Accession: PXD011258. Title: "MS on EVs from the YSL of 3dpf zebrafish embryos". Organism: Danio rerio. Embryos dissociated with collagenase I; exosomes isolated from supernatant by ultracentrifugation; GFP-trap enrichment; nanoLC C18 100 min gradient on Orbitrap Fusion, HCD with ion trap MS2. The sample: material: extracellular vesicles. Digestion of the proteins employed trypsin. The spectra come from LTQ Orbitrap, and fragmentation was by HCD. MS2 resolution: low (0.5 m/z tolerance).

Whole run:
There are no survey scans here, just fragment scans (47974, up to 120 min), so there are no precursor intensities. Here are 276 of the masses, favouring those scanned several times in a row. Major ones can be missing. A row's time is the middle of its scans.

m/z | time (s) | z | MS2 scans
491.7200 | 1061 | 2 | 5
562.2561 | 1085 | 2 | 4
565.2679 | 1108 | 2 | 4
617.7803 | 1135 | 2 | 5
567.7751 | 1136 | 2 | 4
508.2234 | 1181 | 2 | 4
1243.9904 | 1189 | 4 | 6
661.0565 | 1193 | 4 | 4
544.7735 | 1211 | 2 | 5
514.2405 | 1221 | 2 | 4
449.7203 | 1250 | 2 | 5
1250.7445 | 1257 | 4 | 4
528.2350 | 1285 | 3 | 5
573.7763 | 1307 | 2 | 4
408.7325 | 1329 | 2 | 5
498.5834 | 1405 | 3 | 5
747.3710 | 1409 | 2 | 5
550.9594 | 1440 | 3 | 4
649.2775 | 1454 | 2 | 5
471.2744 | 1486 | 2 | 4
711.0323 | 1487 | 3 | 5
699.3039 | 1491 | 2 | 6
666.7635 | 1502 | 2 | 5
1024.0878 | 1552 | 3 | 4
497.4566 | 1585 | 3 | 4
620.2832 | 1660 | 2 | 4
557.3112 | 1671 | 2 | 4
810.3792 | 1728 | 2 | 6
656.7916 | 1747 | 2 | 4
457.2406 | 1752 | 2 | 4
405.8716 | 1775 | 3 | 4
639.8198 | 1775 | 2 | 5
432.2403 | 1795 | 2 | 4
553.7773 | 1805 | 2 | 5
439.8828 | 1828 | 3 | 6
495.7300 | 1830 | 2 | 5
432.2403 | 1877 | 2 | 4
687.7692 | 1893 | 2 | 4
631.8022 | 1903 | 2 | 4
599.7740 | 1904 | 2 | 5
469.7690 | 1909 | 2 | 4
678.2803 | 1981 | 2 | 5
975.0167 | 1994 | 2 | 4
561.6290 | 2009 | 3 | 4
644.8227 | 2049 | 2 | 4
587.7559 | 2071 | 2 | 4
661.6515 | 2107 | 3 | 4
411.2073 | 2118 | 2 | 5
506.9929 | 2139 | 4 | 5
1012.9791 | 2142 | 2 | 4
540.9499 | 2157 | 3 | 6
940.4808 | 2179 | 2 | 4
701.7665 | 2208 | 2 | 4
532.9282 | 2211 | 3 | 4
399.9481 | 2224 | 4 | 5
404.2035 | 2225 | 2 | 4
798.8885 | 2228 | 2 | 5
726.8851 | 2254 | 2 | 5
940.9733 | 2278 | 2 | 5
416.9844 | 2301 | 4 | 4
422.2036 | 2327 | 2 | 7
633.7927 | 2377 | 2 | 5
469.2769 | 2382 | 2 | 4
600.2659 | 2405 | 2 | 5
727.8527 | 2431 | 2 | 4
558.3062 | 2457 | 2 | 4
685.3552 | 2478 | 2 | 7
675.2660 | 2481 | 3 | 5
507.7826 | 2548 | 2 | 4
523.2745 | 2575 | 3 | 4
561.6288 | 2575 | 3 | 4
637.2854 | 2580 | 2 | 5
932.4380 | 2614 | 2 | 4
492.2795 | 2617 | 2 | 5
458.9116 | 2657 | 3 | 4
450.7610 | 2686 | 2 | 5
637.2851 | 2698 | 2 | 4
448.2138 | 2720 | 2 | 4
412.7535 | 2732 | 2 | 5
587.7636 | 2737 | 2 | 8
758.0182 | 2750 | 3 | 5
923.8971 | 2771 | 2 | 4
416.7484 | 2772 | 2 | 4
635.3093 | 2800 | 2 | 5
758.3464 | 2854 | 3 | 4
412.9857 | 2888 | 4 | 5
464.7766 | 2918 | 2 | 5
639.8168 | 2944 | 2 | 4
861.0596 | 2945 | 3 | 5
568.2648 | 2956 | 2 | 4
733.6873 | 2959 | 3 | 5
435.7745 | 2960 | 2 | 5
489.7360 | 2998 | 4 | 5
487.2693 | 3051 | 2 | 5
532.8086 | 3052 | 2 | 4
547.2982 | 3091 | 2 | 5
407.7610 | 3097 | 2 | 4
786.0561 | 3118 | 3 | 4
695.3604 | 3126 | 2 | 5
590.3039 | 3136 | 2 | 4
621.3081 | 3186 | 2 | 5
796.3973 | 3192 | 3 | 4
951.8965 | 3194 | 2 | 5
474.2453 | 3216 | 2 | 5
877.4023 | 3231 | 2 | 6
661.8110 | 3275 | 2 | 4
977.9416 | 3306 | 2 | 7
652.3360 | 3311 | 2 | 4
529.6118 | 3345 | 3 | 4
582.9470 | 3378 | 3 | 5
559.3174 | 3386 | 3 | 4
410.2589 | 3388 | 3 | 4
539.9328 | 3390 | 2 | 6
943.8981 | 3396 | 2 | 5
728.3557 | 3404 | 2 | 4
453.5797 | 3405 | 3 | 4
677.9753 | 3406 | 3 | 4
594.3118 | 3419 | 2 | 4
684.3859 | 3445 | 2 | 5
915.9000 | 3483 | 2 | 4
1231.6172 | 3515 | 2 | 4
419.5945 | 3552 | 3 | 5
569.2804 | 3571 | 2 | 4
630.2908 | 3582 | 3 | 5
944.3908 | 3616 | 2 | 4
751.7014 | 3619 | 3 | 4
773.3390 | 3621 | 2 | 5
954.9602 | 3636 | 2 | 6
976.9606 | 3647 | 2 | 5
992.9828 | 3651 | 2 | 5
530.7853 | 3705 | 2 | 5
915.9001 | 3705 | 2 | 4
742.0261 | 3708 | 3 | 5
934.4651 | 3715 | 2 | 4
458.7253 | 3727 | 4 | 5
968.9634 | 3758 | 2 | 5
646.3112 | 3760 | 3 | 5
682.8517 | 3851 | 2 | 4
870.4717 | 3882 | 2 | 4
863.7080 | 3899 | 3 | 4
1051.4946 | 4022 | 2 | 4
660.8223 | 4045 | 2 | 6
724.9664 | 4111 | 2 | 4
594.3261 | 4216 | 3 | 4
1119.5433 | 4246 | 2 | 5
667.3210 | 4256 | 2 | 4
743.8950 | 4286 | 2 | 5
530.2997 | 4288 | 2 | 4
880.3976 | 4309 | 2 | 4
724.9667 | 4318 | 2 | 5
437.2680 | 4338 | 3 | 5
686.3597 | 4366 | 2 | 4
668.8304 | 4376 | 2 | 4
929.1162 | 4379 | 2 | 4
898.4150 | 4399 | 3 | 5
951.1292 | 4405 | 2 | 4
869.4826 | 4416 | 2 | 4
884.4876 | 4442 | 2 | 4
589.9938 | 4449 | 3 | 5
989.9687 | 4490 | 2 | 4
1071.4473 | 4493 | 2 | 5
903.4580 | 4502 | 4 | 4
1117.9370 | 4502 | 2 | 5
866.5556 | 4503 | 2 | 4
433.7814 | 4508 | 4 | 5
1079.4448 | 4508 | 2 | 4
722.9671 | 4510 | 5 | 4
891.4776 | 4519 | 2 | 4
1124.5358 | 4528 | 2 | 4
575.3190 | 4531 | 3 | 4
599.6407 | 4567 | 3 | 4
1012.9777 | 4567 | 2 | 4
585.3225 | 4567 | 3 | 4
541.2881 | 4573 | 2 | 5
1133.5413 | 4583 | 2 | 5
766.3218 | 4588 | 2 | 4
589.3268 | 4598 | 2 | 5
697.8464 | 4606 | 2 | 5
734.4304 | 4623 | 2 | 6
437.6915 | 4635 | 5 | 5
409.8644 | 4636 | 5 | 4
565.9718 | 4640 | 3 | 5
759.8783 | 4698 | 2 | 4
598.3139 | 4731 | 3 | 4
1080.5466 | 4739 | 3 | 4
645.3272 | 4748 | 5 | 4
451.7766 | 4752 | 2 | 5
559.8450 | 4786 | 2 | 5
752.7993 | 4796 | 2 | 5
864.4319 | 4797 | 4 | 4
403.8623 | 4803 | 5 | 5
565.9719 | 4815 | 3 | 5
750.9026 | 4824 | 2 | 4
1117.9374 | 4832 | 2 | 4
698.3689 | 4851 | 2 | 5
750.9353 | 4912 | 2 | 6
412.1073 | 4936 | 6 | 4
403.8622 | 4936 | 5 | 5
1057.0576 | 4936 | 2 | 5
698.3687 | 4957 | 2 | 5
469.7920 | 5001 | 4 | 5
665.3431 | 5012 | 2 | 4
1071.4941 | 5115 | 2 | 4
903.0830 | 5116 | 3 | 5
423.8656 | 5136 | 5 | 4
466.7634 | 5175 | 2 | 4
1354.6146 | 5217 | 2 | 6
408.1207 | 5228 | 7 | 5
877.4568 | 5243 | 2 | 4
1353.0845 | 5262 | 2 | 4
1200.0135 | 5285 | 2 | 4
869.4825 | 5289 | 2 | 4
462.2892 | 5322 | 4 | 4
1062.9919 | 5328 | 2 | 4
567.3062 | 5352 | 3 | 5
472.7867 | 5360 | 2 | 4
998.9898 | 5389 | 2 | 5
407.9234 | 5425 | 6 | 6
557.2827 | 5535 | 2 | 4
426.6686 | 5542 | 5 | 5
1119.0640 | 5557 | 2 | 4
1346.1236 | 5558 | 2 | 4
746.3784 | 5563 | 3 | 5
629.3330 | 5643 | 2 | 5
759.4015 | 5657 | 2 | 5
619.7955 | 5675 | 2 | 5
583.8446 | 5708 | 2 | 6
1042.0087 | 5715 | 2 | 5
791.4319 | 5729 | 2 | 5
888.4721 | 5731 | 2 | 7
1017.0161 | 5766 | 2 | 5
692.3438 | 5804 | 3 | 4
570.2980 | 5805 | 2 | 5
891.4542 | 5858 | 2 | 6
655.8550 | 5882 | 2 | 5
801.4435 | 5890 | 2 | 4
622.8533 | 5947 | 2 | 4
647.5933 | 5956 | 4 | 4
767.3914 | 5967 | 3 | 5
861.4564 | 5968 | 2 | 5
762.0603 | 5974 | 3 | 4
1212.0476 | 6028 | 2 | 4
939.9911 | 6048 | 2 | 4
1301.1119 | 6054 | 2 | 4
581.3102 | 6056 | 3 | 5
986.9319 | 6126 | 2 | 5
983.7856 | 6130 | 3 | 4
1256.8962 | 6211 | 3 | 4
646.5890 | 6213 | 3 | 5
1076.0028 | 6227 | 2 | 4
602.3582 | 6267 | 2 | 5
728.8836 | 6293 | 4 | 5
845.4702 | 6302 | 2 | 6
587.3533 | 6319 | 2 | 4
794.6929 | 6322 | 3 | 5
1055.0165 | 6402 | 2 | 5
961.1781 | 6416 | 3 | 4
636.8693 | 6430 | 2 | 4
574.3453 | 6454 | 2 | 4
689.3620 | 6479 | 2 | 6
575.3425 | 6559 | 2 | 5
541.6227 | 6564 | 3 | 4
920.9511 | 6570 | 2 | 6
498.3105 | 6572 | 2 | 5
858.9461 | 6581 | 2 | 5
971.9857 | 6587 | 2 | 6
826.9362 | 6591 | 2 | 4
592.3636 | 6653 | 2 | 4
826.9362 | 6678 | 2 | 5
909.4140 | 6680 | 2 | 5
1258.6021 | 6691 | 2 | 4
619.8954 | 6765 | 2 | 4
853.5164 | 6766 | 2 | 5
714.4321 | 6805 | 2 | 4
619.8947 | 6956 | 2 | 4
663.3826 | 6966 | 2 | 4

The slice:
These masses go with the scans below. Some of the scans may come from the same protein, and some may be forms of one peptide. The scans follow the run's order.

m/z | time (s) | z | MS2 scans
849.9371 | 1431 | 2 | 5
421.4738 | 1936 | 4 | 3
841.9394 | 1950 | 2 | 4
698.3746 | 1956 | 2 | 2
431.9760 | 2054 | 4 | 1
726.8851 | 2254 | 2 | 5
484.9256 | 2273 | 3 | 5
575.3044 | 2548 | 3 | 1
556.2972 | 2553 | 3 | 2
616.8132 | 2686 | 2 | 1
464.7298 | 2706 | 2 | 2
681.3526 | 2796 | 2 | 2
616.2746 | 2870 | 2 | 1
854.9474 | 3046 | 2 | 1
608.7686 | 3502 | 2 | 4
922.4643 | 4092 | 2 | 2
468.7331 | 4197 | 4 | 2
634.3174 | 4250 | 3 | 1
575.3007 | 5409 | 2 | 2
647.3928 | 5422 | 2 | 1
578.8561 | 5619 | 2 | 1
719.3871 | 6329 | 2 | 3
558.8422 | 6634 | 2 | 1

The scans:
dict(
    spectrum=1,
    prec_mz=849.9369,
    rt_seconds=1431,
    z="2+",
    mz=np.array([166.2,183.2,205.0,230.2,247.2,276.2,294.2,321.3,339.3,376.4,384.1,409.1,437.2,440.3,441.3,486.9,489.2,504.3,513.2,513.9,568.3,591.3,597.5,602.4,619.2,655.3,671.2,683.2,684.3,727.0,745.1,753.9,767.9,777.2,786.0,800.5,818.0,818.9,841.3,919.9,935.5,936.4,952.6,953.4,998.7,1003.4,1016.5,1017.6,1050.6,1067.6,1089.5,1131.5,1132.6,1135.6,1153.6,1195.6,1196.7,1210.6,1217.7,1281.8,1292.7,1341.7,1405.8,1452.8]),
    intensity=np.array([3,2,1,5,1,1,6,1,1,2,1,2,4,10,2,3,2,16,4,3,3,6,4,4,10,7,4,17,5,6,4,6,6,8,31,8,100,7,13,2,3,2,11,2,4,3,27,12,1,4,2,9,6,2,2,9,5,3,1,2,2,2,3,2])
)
Best candidate: VM(ox)GNAGHPSSLKPIM(ox)K 0.99
From: Vitellogenin 1 (vtg1, Q1LWN2)
Annotation: y9 at 1016.5, b7 at 683.2, y4 at 504.3, y9 M+1 at 1017.6, b12 at 1195.6, b15²⁺ at 777.2, y15²⁺ at 800.5, a7 at 655.3, y2 at 294.2, y14²⁺ at 727.0, b7 M+1 at 684.3, b12 M+1 at 1196.7, b11 at 1067.6, y9-H2O at 998.7, b14 at 1405.8, y10-H2O²⁺ at 568.3, y11 at 1210.6, y14 at 1452.8, y10-H2O at 1135.6, b5 at 489.2, b13 at 1292.7

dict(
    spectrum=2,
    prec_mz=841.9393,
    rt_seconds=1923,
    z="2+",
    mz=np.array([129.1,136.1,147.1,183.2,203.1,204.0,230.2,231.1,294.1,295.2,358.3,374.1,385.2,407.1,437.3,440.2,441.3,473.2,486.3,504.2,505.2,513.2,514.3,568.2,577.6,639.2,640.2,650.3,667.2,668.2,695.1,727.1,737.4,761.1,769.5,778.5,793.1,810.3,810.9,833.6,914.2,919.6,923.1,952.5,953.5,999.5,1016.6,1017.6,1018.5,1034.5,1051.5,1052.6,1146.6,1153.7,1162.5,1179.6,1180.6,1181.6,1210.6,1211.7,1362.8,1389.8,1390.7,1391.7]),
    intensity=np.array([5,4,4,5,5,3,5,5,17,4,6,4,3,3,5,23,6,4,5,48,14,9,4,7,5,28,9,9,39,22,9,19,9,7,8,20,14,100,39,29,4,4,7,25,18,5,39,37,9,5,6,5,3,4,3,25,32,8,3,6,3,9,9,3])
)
Against scan 1, this peptide measures about 16.00 Da lighter. Shared peaks include scan 1's y2, y4, y9, y11 and y14²⁺. Moved by the same mass: that scan's b5 to 473.2, b7 to 667.2, b11 to 1051.5, b12 to 1179.6, b14 to 1389.8.
Best candidate: VMGNAGHPSSLKPIM(ox)K 0.99
From: Vitellogenin 1 (vtg1, Q1LWN2)
Annotation: y4 at 504.2, y9 at 1016.6, b7 at 667.2, a7 at 639.2, b12 at 1179.6, b7 M+1 at 668.2, y14²⁺ at 727.1, y2 at 294.1, y4 M+1 at 505.2, b14 M+1 at 1390.7, b14 at 1389.8, b6-NH3 at 513.2, b7-NH3 at 650.3, b11 at 1051.5, a2 at 203.1, y1-H2O at 129.1, y9-NH3 at 999.5, y4-H2O at 486.3, b11 M+1 at 1052.6, b11-NH3 at 1034.5, y8 at 919.6, b5 at 473.2, y1 at 147.1, b6-NH3 M+1 at 514.3, a4 at 374.1, y10 at 1153.7, y11 at 1210.6, b12-NH3 at 1162.5, y3 at 407.1, b4-NH3 at 385.2

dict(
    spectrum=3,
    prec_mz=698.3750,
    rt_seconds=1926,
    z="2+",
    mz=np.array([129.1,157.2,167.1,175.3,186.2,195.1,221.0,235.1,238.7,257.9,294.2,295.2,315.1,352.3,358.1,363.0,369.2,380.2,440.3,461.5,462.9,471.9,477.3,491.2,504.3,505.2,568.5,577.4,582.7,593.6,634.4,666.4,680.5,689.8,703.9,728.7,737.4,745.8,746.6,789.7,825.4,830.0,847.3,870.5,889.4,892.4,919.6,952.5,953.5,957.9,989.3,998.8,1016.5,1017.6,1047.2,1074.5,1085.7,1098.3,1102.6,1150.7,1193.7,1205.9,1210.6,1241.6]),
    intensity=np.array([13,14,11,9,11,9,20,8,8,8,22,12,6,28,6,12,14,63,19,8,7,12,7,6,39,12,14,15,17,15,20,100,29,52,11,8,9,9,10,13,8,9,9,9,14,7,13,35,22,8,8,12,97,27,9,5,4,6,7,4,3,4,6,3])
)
Compared with scan 2, this peptide measures about 287.13 Da lighter. Shared peaks include scan 2's y2, y4, y8, y9 and y11. Moved by the same mass: scan 2's b5 to 186.2 (b2 here), b7 to 380.2 (b4 here), b12 to 892.4 (b9 here), b14 to 1102.6 (b11 here).
Best candidate: NAGHPSSLKPIM(ox)K 0.99
From: Vitellogenin 1 (vtg1, Q1LWN2)
Annotation: y9 at 1016.5, b4 at 380.2, precursor-H2O²⁺ at 689.8, y4 at 504.3, a4 at 352.3, y9 M+1 at 1017.6, y2 at 294.2, b7-NH3 at 634.4, y10²⁺ at 577.4, y10-H2O²⁺ at 568.5, y1-H2O at 129.1, y8 at 919.6, y4 M+1 at 505.2, b2 at 186.2, b5 at 477.3, b9 at 892.4, b11 at 1102.6, y11 at 1210.6, b11-NH3 at 1085.7, y11-NH3 at 1193.7

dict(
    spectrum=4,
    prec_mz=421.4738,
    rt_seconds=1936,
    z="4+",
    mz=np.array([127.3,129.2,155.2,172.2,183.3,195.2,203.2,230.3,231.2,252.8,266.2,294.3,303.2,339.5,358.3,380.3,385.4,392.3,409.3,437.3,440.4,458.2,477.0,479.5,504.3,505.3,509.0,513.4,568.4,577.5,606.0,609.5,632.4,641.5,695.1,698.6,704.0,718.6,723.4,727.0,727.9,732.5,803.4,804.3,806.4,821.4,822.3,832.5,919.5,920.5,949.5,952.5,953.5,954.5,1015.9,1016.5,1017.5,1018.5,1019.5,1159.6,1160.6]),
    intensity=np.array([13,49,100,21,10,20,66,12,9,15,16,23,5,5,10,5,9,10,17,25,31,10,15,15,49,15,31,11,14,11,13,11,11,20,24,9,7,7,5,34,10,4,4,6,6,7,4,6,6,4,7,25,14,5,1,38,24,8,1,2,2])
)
Same neutral mass as scan 2, at another charge and at about the same time. Recurring here: that scan's y2, y4, y8, y9 and y14²⁺.
Best candidate: VMGNAGHPSSLKPIM(ox)K 0.99
From: Vitellogenin 1 (vtg1, Q1LWN2)
Annotation: a2 at 203.2, y1-H2O at 129.2, y4 at 504.3, y9 at 1016.5, y14²⁺ at 727.0, y9²⁺ at 509.0, y9 M+1 at 1017.5, y2 at 294.3, y12²⁺ at 641.5, y4 M+1 at 505.3, y4²⁺ at 252.8, y10-H2O²⁺ at 568.4, y11²⁺ at 606.0, y5 at 632.4, b15³⁺ or b6-NH3 at 513.4, y10²⁺ at 577.5, y10³⁺ or b4-NH3 at 385.4, y13²⁺ at 698.6, y8 at 919.5, y7 at 832.5

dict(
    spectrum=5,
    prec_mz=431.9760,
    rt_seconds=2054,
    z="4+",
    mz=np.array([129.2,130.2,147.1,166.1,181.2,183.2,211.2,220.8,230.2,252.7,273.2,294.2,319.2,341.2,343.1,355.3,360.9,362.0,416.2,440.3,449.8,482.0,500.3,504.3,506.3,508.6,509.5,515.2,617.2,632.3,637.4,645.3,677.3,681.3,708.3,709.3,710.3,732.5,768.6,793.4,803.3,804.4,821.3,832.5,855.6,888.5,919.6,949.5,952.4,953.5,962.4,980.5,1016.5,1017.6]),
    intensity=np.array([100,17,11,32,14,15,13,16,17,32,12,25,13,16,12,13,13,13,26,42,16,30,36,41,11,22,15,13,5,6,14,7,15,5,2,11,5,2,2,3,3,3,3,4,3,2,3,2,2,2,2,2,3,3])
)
Relative to scan 1, this peptide measures about 26.02 Da heavier. Recurring here: that scan's y2, y4 and y9. Shifted by that mass: that scan's b5 to 515.2, b7 to 709.3.
Best candidate: (ac)-VMGNAGHPSSLKPIM(ox)K 0.85; else something else 0.15
From: Vitellogenin 1 (vtg1, Q1LWN2)
Annotation: y1-H2O at 129.2, b13³⁺ at 440.3, y4 at 504.3, y4²⁺ at 252.7, a4 at 416.2, y2 at 294.2, b7²⁺ at 355.3, b5 at 515.2, b2 at 273.2, y1 at 147.1, b7 at 709.3, y5 at 632.3, a7 at 681.3, b7 M+1 at 710.3, y7 at 832.5, y8 at 919.6, y9 at 1016.5, b10-H2O at 962.4, b10 at 980.5

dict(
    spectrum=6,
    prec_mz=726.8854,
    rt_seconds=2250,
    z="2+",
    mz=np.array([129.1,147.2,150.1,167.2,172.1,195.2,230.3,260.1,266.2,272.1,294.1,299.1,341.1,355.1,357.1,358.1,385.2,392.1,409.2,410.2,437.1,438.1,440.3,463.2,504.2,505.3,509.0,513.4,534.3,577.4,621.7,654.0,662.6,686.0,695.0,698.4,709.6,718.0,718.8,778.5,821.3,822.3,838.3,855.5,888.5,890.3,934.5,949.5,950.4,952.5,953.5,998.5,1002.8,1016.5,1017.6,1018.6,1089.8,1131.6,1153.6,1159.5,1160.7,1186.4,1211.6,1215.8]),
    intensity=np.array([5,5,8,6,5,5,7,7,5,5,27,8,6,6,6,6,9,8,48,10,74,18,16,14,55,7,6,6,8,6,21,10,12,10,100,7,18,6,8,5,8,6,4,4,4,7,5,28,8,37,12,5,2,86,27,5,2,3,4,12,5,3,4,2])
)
Relative to scan 3, the neutral mass is about 57.02 Da heavier. The peaks in common include scan 3's y2, y4, y9 and y10²⁺. Shifted by that mass: scan 3's b4 to 437.1 (b5 here), b5 to 534.3 (b6 here), b9 to 949.5 (b10 here), b11 to 1159.5 (b12 here).
Best candidate: GNAGHPSSLKPIM(ox)K 0.99
From: Vitellogenin 1 (vtg1, Q1LWN2)
Annotation: y9 at 1016.5, b5 at 437.1, y4 at 504.2, a5 at 409.2, b10 at 949.5, y9 M+1 at 1017.6, y2 at 294.1, b5 M+1 at 438.1, b12 at 1159.5, b13²⁺ at 654.0, precursor-NH3²⁺ at 718.8, b9 at 821.3, b6 at 534.3, b10 M+1 at 950.4, y4 M+1 at 505.3, y13²⁺ at 698.4, precursor-H2O²⁺ at 718.0, y10²⁺ at 577.4, y1 at 147.2, b12 M+1 at 1160.7, b2 at 172.1, a4 at 272.1, y9-H2O at 998.5, y1-H2O at 129.1, y10 at 1153.6, a12 at 1131.6

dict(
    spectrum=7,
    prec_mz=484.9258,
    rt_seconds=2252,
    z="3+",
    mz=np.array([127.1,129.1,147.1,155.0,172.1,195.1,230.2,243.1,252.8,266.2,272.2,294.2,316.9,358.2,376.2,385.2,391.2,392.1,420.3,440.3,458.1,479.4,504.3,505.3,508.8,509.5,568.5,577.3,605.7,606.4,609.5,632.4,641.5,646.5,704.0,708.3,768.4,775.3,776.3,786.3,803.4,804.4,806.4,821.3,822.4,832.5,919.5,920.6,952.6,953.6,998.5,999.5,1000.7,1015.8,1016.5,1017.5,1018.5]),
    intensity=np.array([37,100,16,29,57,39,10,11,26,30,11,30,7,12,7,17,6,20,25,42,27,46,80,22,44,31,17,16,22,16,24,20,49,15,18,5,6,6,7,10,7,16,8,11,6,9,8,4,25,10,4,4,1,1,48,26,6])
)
Same neutral mass as scan 6, in a different charge state and at about the same time. The peaks in common include that scan's b2, b9, y1, y2, y4, y9 and y10²⁺.
Best candidate: GNAGHPSSLKPIM(ox)K 0.98
From: Vitellogenin 1 (vtg1, Q1LWN2)
Annotation: y1-H2O at 129.1, y4 at 504.3, b2 at 172.1, y12²⁺ at 641.5, y9 at 1016.5, y9²⁺ at 508.8, y2 at 294.2, b2-NH3 at 155.0, y4²⁺ at 252.8, y9 M+1 at 1017.5, b5-NH3 at 420.3, y11²⁺ at 605.7, y4 M+1 at 505.3, y5 at 632.4, y10-H2O²⁺ at 568.5, y10³⁺ at 385.2, y1 at 147.1, b9-NH3 at 804.4, y10²⁺ at 577.3, b9 at 821.3, a4 at 272.2, b3 at 243.1, y7 at 832.5, y8 at 919.5, b9-H2O at 803.4, y5²⁺ at 316.9, b9 M+1 at 822.4, b8 at 708.3, y9-NH3 at 999.5, y8 M+1 at 920.6

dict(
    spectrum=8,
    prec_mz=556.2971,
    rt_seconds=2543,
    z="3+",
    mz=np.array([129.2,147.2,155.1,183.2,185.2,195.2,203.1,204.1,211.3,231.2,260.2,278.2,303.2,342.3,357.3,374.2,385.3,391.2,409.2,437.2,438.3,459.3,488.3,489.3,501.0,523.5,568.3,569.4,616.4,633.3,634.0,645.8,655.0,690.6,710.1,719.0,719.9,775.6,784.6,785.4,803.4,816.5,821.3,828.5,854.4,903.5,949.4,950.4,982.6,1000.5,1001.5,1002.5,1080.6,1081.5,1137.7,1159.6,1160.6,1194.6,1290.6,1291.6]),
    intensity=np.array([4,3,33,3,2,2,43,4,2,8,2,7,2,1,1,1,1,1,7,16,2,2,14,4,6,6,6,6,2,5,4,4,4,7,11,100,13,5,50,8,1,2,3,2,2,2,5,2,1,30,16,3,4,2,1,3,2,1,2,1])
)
Relative to scan 2, this peptide measures about 15.99 Da lighter. Recurring here: that scan's y1. Moved by the same mass: that scan's y2 to 278.2, y4 to 488.3, y8 to 903.5, y9 to 1000.5, y10 to 1137.7.
Best candidate: VMGNAGHPSSLKPIMK 0.99
From: Vitellogenin 1 (vtg1, Q1LWN2)
Annotation: y14²⁺ at 719.0, y15²⁺ at 784.6, a2 at 203.1, y9 at 1000.5, y9 M+1 at 1001.5, y4 at 488.3, y14-H2O²⁺ at 710.1, b2 at 231.2, y2 at 278.2, y13²⁺ at 690.6, y10²⁺ at 569.4, y9²⁺ at 501.0, y15³⁺ at 523.5, y12²⁺ at 633.3, y15-H2O²⁺ at 775.6, y1-H2O at 129.2, y4 M+1 at 489.3, y1 at 147.2, y5 at 616.4, y8 at 903.5, y10 at 1137.7

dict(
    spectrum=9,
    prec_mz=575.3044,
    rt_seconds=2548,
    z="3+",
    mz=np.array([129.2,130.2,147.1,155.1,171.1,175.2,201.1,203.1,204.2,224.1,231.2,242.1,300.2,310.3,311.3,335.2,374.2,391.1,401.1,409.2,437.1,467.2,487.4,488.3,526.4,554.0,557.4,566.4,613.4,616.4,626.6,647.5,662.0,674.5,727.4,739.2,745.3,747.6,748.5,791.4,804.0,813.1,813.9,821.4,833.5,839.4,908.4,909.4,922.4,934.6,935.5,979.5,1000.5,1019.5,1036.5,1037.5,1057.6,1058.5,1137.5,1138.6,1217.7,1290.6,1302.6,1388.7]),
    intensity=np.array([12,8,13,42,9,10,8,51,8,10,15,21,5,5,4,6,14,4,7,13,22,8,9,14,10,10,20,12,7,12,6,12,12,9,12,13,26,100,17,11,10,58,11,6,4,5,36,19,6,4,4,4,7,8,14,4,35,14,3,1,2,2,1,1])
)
Best candidate: VMGNAGH(cam)PSSLKPIMK 0.45; else VMGNAGHPSSLK(cam)PIMK 0.10; else something else 0.45
From: Vitellogenin 1 (vtg1, Q1LWN2), if the peptide is right
Annotation for the leading candidate: y14²⁺ at 747.6, y15²⁺ at 813.1, a2 at 203.1, b9 at 908.4, b9 M+1 at 909.4, b2 at 231.2, y3-NH3 or a4 at 374.2, y4 at 488.3, y1 at 147.1, y7²⁺ at 409.2, y5 at 616.4, y12²⁺ at 662.0, y15-H2O²⁺ at 804.0, y9 at 1000.5, y11²⁺ at 626.6, b8 at 821.4, y3 at 391.1

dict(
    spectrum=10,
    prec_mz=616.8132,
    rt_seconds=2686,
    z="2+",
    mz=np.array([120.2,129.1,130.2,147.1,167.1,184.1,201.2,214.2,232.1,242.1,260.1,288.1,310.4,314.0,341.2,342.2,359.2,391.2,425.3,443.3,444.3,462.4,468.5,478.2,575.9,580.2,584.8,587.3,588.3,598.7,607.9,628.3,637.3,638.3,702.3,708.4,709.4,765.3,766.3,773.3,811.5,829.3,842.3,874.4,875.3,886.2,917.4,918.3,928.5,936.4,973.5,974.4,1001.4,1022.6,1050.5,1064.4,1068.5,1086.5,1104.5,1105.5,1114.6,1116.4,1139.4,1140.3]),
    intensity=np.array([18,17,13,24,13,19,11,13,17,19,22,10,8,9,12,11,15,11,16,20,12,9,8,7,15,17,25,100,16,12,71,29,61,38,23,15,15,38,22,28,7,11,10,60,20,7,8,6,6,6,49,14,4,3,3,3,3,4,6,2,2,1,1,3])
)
Best candidate: QMVTADPETIK 0.99
From: Vitellogenin 1 (vtg1, Q1LWN2)
Annotation: y5 at 587.3, precursor-H2O²⁺ at 607.9, y8 at 874.4, y9 at 973.5, b6-H2O at 628.3, y7 at 773.3, y1 at 147.1, y6 at 702.3, b2 or y2 at 260.1, y8 M+1 at 875.3, b2-H2O at 242.1, a2 at 232.1, y1-H2O at 129.1, y5 M+1 at 588.3, b3 at 359.2, y9 M+1 at 974.4, b3-H2O at 341.2, y9-H2O²⁺ at 478.2, y10 at 1104.5, b10-H2O at 1068.5, y10 M+1 at 1105.5

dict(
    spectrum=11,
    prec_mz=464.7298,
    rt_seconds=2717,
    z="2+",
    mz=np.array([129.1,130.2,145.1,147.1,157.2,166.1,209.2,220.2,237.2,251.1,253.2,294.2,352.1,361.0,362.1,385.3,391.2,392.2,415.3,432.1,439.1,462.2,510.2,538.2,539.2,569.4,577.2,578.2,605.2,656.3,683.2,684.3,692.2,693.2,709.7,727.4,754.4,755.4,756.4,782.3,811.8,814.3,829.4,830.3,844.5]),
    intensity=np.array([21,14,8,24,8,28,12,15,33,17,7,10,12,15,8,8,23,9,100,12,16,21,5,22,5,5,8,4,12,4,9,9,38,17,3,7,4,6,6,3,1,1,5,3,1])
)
Best candidate: VHDDAPFK 0.99
From: Vitellogenin 1 (vtg1, Q1LWN2)
Annotation: y7²⁺ at 415.3, y6 at 692.2, b2 at 237.2, y1 at 147.1, y3 at 391.2, b5 at 538.2, y4 at 462.2, y1-H2O at 129.1, y6 M+1 at 693.2, a2 at 209.2, b3 at 352.1, y2 at 294.2, y5 at 577.2, b5 M+1 at 539.2, y7 at 829.4, a5 at 510.2, y7 M+1 at 830.3, b7 at 782.3

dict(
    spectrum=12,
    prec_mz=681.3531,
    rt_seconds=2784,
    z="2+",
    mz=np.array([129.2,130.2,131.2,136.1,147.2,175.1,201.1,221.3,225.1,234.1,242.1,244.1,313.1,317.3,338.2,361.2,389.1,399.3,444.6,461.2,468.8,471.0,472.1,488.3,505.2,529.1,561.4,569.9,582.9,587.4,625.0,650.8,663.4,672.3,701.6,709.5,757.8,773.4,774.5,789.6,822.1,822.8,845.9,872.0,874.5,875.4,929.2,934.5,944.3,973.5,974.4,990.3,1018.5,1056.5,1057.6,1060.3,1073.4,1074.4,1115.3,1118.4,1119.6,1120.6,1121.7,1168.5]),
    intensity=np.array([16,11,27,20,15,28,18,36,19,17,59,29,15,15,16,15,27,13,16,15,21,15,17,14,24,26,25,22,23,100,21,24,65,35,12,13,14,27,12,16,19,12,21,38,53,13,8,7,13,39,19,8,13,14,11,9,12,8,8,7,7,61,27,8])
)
Compared with scan 10, the neutral mass is about 129.08 Da heavier. The peaks in common include that scan's y1, y5, y7, y8 and y9. Shifted by that mass: scan 10's b3 to 488.3 (b4 here).
Best candidate: LQM(ox)VTADPETIK 0.99
From: Vitellogenin 1 (vtg1, Q1LWN2)
Annotation: y5 at 587.4, y10 at 1120.6, b2 at 242.1, y8 at 874.5, y9 at 973.5, precursor-H2O²⁺ at 672.3, b3 at 389.1, y10 M+1 at 1121.7, y7 at 773.4, a5 at 561.4, y11²⁺ at 625.0, b2-NH3 at 225.1, y9 M+1 at 974.4, y1-H2O at 129.2, y3 or a3 at 361.2, y1 at 147.2, b4 at 488.3, y8 M+1 at 875.4, y7 M+1 at 774.5

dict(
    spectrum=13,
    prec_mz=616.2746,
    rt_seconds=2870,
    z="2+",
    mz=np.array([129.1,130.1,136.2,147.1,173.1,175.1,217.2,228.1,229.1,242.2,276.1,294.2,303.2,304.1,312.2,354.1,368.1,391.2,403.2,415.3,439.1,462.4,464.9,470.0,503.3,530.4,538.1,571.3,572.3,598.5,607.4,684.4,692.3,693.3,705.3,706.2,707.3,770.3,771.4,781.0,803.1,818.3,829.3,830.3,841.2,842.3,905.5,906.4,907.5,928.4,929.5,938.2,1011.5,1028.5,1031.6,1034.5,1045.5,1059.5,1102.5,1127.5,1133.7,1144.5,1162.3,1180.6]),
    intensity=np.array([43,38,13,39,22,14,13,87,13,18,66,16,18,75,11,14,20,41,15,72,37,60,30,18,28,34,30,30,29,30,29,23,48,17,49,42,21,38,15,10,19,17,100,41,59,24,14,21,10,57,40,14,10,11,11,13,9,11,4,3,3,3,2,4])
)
Compared with scan 11, this peptide measures about 303.09 Da heavier. Shared peaks include that scan's y1, y2, y3, y4, y6, y7 and y7²⁺. Moved by the same mass: scan 11's b5 to 841.2 (b7 here).
Best candidate: (cam)-DMVHDDAPFK 0.65; else D(cam)MVHDDAPFK 0.25
From: Vitellogenin 1 (vtg1, Q1LWN2)
Annotation for the leading candidate: y7 at 829.3, b2 at 304.1, y7²⁺ at 415.3, a2 at 276.1, y4 at 462.4, b7 at 841.2, y8 at 928.4, y6 at 692.3, y1-H2O at 129.1, y3 at 391.2, y7 M+1 at 830.3, y8 M+1 at 929.5, y1 at 147.1, b6 at 770.3, y9²⁺ at 530.4, y8²⁺ at 464.9, precursor-H2O²⁺ at 607.4, b7 M+1 at 842.3, b1 at 173.1, y6 M+1 at 693.3, y2 at 294.2, b6 M+1 at 771.4, b3 at 403.2, b8 at 938.2, y9 at 1059.5

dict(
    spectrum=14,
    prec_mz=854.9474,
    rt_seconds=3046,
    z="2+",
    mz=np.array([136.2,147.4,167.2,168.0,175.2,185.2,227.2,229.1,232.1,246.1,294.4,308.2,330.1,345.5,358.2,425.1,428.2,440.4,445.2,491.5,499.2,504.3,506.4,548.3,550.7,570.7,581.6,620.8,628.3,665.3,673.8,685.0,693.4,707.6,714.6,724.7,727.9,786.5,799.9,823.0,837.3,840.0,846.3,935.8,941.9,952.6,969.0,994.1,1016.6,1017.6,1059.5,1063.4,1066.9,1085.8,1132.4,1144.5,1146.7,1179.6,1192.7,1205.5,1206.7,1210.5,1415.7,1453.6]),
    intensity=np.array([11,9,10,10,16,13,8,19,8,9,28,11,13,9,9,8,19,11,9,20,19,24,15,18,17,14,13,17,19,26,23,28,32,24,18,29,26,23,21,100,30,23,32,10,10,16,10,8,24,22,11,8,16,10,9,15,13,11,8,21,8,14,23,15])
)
Best candidate: (+26)-VMGNAGHPSSLKPIM(ox)K 0.40; else something else 0.60
From: Vitellogenin 1 (vtg1, Q1LWN2), if the peptide is right
Annotation: precursor-H2O²⁺ at 846.3, b7 at 693.4, a7 at 665.3, y4 at 504.3, y9 at 1016.6, b14 at 1415.7, b12 at 1205.5, b4 at 428.2, a2 at 229.1, b5 at 499.2, b11-H2O at 1059.5, b12 M+1 at 1206.7, y11-H2O at 1192.7

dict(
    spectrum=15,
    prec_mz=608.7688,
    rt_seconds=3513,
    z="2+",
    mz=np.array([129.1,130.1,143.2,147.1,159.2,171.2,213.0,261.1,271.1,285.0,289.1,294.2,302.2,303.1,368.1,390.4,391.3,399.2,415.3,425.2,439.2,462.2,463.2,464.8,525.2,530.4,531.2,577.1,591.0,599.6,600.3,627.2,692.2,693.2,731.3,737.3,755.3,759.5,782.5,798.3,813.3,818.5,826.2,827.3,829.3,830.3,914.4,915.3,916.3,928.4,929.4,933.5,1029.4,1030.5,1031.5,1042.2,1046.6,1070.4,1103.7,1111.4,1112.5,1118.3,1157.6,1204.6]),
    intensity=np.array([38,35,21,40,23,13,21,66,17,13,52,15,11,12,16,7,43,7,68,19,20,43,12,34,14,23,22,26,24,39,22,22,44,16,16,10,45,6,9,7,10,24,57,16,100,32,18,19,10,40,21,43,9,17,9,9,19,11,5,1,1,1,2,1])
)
Compared with scan 11, the neutral mass is about 288.08 Da heavier. Shared peaks include scan 11's y1, y2, y3, y4, y5, y6, y7 and y7²⁺. Moved by the same mass: that scan's b2 to 525.2 (b4 here), b5 to 826.2 (b7 here), b7 to 1070.4 (b9 here).
Best candidate: (+26)-DM(ox)VHDDAPFK 0.80; else something else 0.20
From: Vitellogenin 1 (vtg1, Q1LWN2), if the peptide is right
Annotation: y7 at 829.3, y7²⁺ at 415.3, a2 at 261.1, b7 at 826.2, b2 at 289.1, b6 at 755.3, y6 at 692.2, y4 at 462.2, y3 at 391.3, y1 at 147.1, y8 at 928.4, precursor-H2O²⁺ at 599.6, y1-H2O at 129.1, y8²⁺ at 464.8, y7 M+1 at 830.3, y5 at 577.1, y8 M+1 at 929.4, b2-H2O at 271.1, y6 M+1 at 693.2, b7 M+1 at 827.3, y2 at 294.2, b4 at 525.2, y4 M+1 at 463.2, b9 at 1070.4, b6-H2O at 737.3, a7 at 798.3

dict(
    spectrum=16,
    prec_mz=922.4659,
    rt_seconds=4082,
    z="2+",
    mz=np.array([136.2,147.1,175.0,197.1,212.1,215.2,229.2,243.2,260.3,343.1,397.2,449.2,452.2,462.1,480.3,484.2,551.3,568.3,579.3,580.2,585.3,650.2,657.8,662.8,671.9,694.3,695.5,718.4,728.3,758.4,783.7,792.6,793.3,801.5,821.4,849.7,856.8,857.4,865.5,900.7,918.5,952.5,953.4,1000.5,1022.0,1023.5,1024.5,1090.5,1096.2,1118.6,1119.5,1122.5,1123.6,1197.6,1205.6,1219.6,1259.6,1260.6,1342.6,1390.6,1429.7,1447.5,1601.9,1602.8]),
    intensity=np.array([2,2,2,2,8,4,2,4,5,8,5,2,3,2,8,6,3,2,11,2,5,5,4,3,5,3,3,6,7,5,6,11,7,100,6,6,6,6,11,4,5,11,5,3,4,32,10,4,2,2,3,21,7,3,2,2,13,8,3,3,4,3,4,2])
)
Best candidate: IEPNMHVASFAYSHIK 0.99
From: Vitellogenin 1 (vtg1, Q1LWN2)
Annotation: y14²⁺ at 801.5, y9 at 1023.5, y10 at 1122.5, y11 at 1259.6, y8 at 952.5, y7 at 865.5, y14-H2O²⁺ at 792.6, y9 M+1 at 1024.5, y11 M+1 at 1260.6, y10 M+1 at 1123.6, y6 at 718.4, b7 at 821.4, y4 at 484.2, y2 at 260.3, b5 at 585.3, y8 M+1 at 953.4, y3 at 397.2, a2 at 215.2, b13-H2O at 1429.7, a6 at 694.3, b12-H2O at 1342.6, y12 at 1390.6, b13 at 1447.5, b11 at 1197.6, y1 at 147.1, b5-NH3 at 568.3, immonium Y at 136.2

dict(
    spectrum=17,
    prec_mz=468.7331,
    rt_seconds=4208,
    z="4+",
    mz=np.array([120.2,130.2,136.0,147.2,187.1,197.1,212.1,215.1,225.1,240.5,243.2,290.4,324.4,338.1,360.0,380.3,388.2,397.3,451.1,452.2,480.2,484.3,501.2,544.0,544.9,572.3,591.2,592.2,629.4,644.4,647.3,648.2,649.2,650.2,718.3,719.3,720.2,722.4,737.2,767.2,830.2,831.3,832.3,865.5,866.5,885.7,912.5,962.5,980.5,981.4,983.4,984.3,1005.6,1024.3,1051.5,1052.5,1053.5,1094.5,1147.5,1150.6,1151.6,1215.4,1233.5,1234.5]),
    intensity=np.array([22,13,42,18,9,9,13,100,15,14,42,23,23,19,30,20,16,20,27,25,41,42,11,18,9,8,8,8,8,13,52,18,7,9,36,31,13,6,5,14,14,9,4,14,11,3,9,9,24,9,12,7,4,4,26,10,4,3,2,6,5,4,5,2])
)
Compared with scan 16, this peptide measures about 27.99 Da heavier. Shared peaks include scan 16's y1, y3, y4, y6 and y7. Moved by the same mass: that scan's y8 to 980.5, y9 to 1051.5, y10 to 1150.6.
Best candidate: IEPNMHVAS(fo)FAYSHIK 0.90
From: Vitellogenin 1 (vtg1, Q1LWN2)
Annotation: a2 at 215.1, y5 at 647.3, b2 at 243.2, immonium Y at 136.0, y4 at 484.3, y6 at 718.3, y6²⁺ at 360.0, y9 at 1051.5, y8 at 980.5, y5²⁺ at 324.4, immonium F at 120.2, y3-NH3 at 380.3, y3 at 397.3, y5 M+1 at 648.2, y1 at 147.2, y14³⁺ at 544.0, b2-H2O at 225.1, y7 at 865.5, y13²⁺ at 767.2, y11²⁺ at 644.4, y9 M+1 at 1052.5, y8-H2O at 962.5, y8 M+1 at 981.4, y5-H2O at 629.4, y10 at 1150.6, b6 at 722.4, y10 M+1 at 1151.6

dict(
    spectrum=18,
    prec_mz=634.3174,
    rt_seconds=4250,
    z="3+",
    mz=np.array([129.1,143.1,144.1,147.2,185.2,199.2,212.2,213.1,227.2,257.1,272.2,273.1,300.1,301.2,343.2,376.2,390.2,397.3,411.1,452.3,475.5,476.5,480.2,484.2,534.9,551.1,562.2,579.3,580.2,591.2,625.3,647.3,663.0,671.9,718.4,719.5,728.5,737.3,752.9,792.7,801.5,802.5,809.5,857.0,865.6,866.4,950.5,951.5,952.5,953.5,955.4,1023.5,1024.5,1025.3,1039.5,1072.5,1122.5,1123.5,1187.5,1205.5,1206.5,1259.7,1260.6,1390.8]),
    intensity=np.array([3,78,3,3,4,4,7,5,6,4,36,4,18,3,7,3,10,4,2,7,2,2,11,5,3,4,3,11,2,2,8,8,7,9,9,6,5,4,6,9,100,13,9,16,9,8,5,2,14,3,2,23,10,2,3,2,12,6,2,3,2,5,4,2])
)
Compared with scan 16, the neutral mass is about 57.01 Da heavier. The peaks in common include that scan's y1, y4, y6, y8, y9, y10, y11 and y14²⁺.
Best candidate: (cam)-IEPNMHVASFAYSHIK 0.50; else IE(cam)PNMHVASFAYSHIK 0.20; else something else 0.30
From: Vitellogenin 1 (vtg1, Q1LWN2), if the peptide is right
Annotation for the leading candidate: y14²⁺ at 801.5, a1 at 143.1, a2 at 272.2, y9 at 1023.5, b2 at 300.1, y15-H2O²⁺ at 857.0, y8 at 952.5, y10 at 1122.5, b6²⁺ at 390.2, y9 M+1 at 1024.5, y6 at 718.4, y7 or y15²⁺ at 865.6, y5 at 647.3, b5-NH3 at 625.3, y10 M+1 at 1123.5, y4 at 484.2, y11 at 1259.7, y11 M+1 at 1260.6, y1 at 147.2, y8 M+1 at 953.5, y1-H2O at 129.1, b8²⁺ at 475.5

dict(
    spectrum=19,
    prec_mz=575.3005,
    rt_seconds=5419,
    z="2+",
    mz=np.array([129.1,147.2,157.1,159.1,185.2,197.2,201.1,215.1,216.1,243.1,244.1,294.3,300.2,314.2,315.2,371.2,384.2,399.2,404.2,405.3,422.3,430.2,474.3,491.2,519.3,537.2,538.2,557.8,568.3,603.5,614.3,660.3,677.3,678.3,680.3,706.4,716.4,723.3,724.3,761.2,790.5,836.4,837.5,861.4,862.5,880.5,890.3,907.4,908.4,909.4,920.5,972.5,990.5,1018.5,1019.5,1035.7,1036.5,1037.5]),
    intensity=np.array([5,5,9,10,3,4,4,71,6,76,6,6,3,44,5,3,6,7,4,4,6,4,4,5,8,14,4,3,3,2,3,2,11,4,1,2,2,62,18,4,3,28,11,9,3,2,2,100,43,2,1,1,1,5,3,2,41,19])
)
Best candidate: IEAIWS(fo)QFK 0.90
From: Vitellogenin 1 (vtg1, Q1LWN2)
Annotation: y7 at 907.4, b2 at 243.1, a2 at 215.1, y5 at 723.3, b3 at 314.2, y7 M+1 at 908.4, y8 at 1036.5, y6 at 836.4, y8 M+1 at 1037.5, y5 M+1 at 724.3, y4 at 537.2, y6 M+1 at 837.5, immonium W at 159.1, a4 at 399.2, y3 at 422.3, y2 at 294.3, y1 at 147.2, y8-H2O at 1018.5, y1-H2O at 129.1, y3-NH3 at 405.3, y3-H2O at 404.2, y4 M+1 at 538.2, y5-NH3 at 706.4

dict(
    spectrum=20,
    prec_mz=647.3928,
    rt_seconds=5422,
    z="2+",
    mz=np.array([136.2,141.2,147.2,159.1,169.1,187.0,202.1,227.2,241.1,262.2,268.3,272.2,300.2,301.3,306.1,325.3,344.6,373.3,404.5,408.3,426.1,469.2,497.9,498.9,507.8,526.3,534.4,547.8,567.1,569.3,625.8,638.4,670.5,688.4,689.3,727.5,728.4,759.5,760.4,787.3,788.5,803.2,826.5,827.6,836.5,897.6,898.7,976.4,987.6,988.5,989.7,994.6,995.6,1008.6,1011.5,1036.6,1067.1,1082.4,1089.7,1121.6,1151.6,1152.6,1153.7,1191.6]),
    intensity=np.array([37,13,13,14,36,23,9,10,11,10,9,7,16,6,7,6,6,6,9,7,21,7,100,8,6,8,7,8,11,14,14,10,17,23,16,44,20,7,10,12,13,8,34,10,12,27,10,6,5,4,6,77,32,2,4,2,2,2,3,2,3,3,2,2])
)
Best candidate: DALPAVGTPVIIK 0.99
From: Vitellogenin 1 (vtg1, Q1LWN2)
Annotation: y10²⁺ at 497.9, y10 at 994.6, y7 at 727.5, b2-H2O at 169.1, y8 at 826.5, y10 M+1 at 995.6, y9 at 897.6, b2 at 187.0, y7 M+1 at 728.4, y6 at 670.5, b3 at 300.2, y5 at 569.3, a2 at 159.1, y1 at 147.2, y8 M+1 at 827.6, precursor-H2O²⁺ at 638.4, y9 M+1 at 898.7, a3 at 272.2, y3 at 373.3, y11-H2O at 1089.7

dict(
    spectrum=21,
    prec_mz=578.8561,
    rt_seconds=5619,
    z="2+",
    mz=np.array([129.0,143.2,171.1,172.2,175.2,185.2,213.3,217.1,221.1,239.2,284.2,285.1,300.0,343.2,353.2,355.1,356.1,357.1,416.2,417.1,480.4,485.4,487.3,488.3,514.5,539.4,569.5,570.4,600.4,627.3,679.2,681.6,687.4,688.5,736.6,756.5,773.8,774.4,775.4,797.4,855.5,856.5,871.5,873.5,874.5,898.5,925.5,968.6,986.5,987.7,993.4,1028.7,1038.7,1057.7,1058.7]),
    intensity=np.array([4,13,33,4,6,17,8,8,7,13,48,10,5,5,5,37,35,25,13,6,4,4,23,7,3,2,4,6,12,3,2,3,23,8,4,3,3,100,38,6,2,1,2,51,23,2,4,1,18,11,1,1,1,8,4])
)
Best candidate: VALVSSLAGALR 0.99
From: Vitellogenin 1 (vtg1, Q1LWN2)
Annotation: y8 at 774.4, y9 at 873.5, b3 at 284.2, y8 M+1 at 775.4, b2 at 171.1, y9 M+1 at 874.5, y7 at 687.4, y5 at 487.3, y10 at 986.5, a2 at 143.2, y4 at 416.2, y6 at 600.4, y10 M+1 at 987.7, y11 at 1057.7, y7 M+1 at 688.5, y5 M+1 at 488.3, y1 at 175.2, y11 M+1 at 1058.7, y8-H2O at 756.5, b6-H2O at 539.4, y9-H2O at 855.5, y10-H2O at 968.6

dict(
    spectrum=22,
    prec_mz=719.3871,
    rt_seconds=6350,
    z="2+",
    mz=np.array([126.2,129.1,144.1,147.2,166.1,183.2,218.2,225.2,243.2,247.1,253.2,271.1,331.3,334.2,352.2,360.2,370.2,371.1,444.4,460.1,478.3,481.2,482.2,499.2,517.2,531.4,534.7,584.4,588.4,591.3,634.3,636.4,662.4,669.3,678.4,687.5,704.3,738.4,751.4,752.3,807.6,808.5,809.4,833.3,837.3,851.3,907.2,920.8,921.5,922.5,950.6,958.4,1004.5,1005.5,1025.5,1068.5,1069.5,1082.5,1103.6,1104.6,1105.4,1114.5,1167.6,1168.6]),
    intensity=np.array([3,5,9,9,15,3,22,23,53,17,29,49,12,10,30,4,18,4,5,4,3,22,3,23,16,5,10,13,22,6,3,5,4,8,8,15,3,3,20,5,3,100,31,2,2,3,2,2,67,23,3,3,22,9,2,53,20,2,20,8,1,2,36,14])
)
Best candidate: (ac)-EVVM(ox)LGYGSLIAK 0.40; else something else 0.60
From: Vitellogenin 1 (vtg1, Q1LWN2), if the peptide is right
Annotation: y8 at 808.5, y9 at 921.5, y10 at 1068.5, a2 at 243.2, b2 at 271.1, y11 at 1167.6, y8 M+1 at 809.4, b3-H2O at 352.2, b2-H2O at 253.2, y9 M+1 at 922.5, b4-H2O at 499.2, y6 at 588.4, y2 at 218.2, y10 M+1 at 1069.5, y7 at 751.4, b3 at 370.2, b4 at 517.2, y11 M+1 at 1168.6, y11²⁺ at 584.4, y3 at 331.3, y10²⁺ at 534.7, a1 at 144.1, y1 at 147.2, b6-H2O at 669.3, y5 at 531.4, y7 M+1 at 752.3, y4 at 444.4, y1-H2O at 129.1, b3 M+1 at 371.1

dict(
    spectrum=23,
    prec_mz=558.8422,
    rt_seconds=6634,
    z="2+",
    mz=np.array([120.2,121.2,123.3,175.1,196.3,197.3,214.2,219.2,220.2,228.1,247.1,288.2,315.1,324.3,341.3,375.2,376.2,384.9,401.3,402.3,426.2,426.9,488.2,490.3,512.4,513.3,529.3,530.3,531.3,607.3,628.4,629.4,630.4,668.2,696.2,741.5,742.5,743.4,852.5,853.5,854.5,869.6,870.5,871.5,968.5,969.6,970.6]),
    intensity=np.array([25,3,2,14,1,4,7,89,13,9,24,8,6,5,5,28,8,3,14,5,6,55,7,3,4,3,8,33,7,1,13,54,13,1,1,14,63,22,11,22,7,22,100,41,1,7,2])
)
Best candidate: FVQLVQ(deam)LLR 0.95
From: Vitellogenin 1 (vtg1, Q1LWN2)
Annotation: y7 at 870.5, a2 at 219.2, y6 at 742.5, y5 at 629.4, y7 M+1 at 871.5, y4 at 530.3, b3 at 375.2, b2 at 247.1, y6 M+1 at 743.4, y7-NH3 at 853.5, y1 at 175.1, y3 at 401.3, y5 M+1 at 630.4, y7-H2O at 852.5, y2 at 288.2, b3 M+1 at 376.2, y8 at 969.6, y7-NH3 M+1 at 854.5, b4 at 488.2, y4 M+1 at 531.3, y3 M+1 at 402.3, y4-H2O at 512.4, y8 M+1 at 970.6

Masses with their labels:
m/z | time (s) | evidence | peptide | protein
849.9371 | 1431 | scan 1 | VM(ox)GNAGHPSSLKPIM(ox)K | vtg1
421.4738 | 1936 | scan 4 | VMGNAGHPSSLKPIM(ox)K | vtg1
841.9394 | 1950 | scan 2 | VMGNAGHPSSLKPIM(ox)K | vtg1
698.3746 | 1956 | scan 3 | NAGHPSSLKPIM(ox)K | vtg1
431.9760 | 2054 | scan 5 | (ac)-VMGNAGHPSSLKPIM(ox)K | vtg1
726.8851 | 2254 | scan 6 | GNAGHPSSLKPIM(ox)K | vtg1
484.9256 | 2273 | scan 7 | GNAGHPSSLKPIM(ox)K | vtg1
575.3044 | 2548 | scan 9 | VMGNAGH(cam)PSSLKPIMK (only a guess) | vtg1, if the peptide is right
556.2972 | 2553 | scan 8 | VMGNAGHPSSLKPIMK | vtg1
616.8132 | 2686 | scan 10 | QMVTADPETIK | vtg1
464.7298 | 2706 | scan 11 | VHDDAPFK | vtg1
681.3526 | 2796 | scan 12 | LQM(ox)VTADPETIK | vtg1
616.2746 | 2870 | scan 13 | (cam)-DMVHDDAPFK (site uncertain) | vtg1
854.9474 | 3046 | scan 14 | (+26)-VMGNAGHPSSLKPIM(ox)K (only a guess) | vtg1, if the peptide is right
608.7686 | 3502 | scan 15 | (+26)-DM(ox)VHDDAPFK (uncertain) | vtg1, if the peptide is right
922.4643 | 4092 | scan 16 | IEPNMHVASFAYSHIK | vtg1
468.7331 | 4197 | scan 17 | IEPNMHVAS(fo)FAYSHIK | vtg1
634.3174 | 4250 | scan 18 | (cam)-IEPNMHVASFAYSHIK (uncertain) | vtg1, if the peptide is right
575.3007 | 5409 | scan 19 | IEAIWS(fo)QFK | vtg1
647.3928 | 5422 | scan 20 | DALPAVGTPVIIK | vtg1
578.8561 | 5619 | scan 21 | VALVSSLAGALR | vtg1
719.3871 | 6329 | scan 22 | (ac)-EVVM(ox)LGYGSLIAK (only a guess) | vtg1, if the peptide is right
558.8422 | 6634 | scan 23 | FVQLVQ(deam)LLR | vtg1

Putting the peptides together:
- Scans 1, 2, 3, 4, 5, 6, 7, 8, 10, 11, 12, 13, 16, 17, 19, 20, 21 and 23: 12 peptides of Vitellogenin 1 (vtg1, Q1LWN2). These scans cover residues 323-341, 348-356, 367-379, 403-414, 483-498 and 565-592 of its 1362 residues. Scans 9, 14, 15, 18 and 22 may belong here too.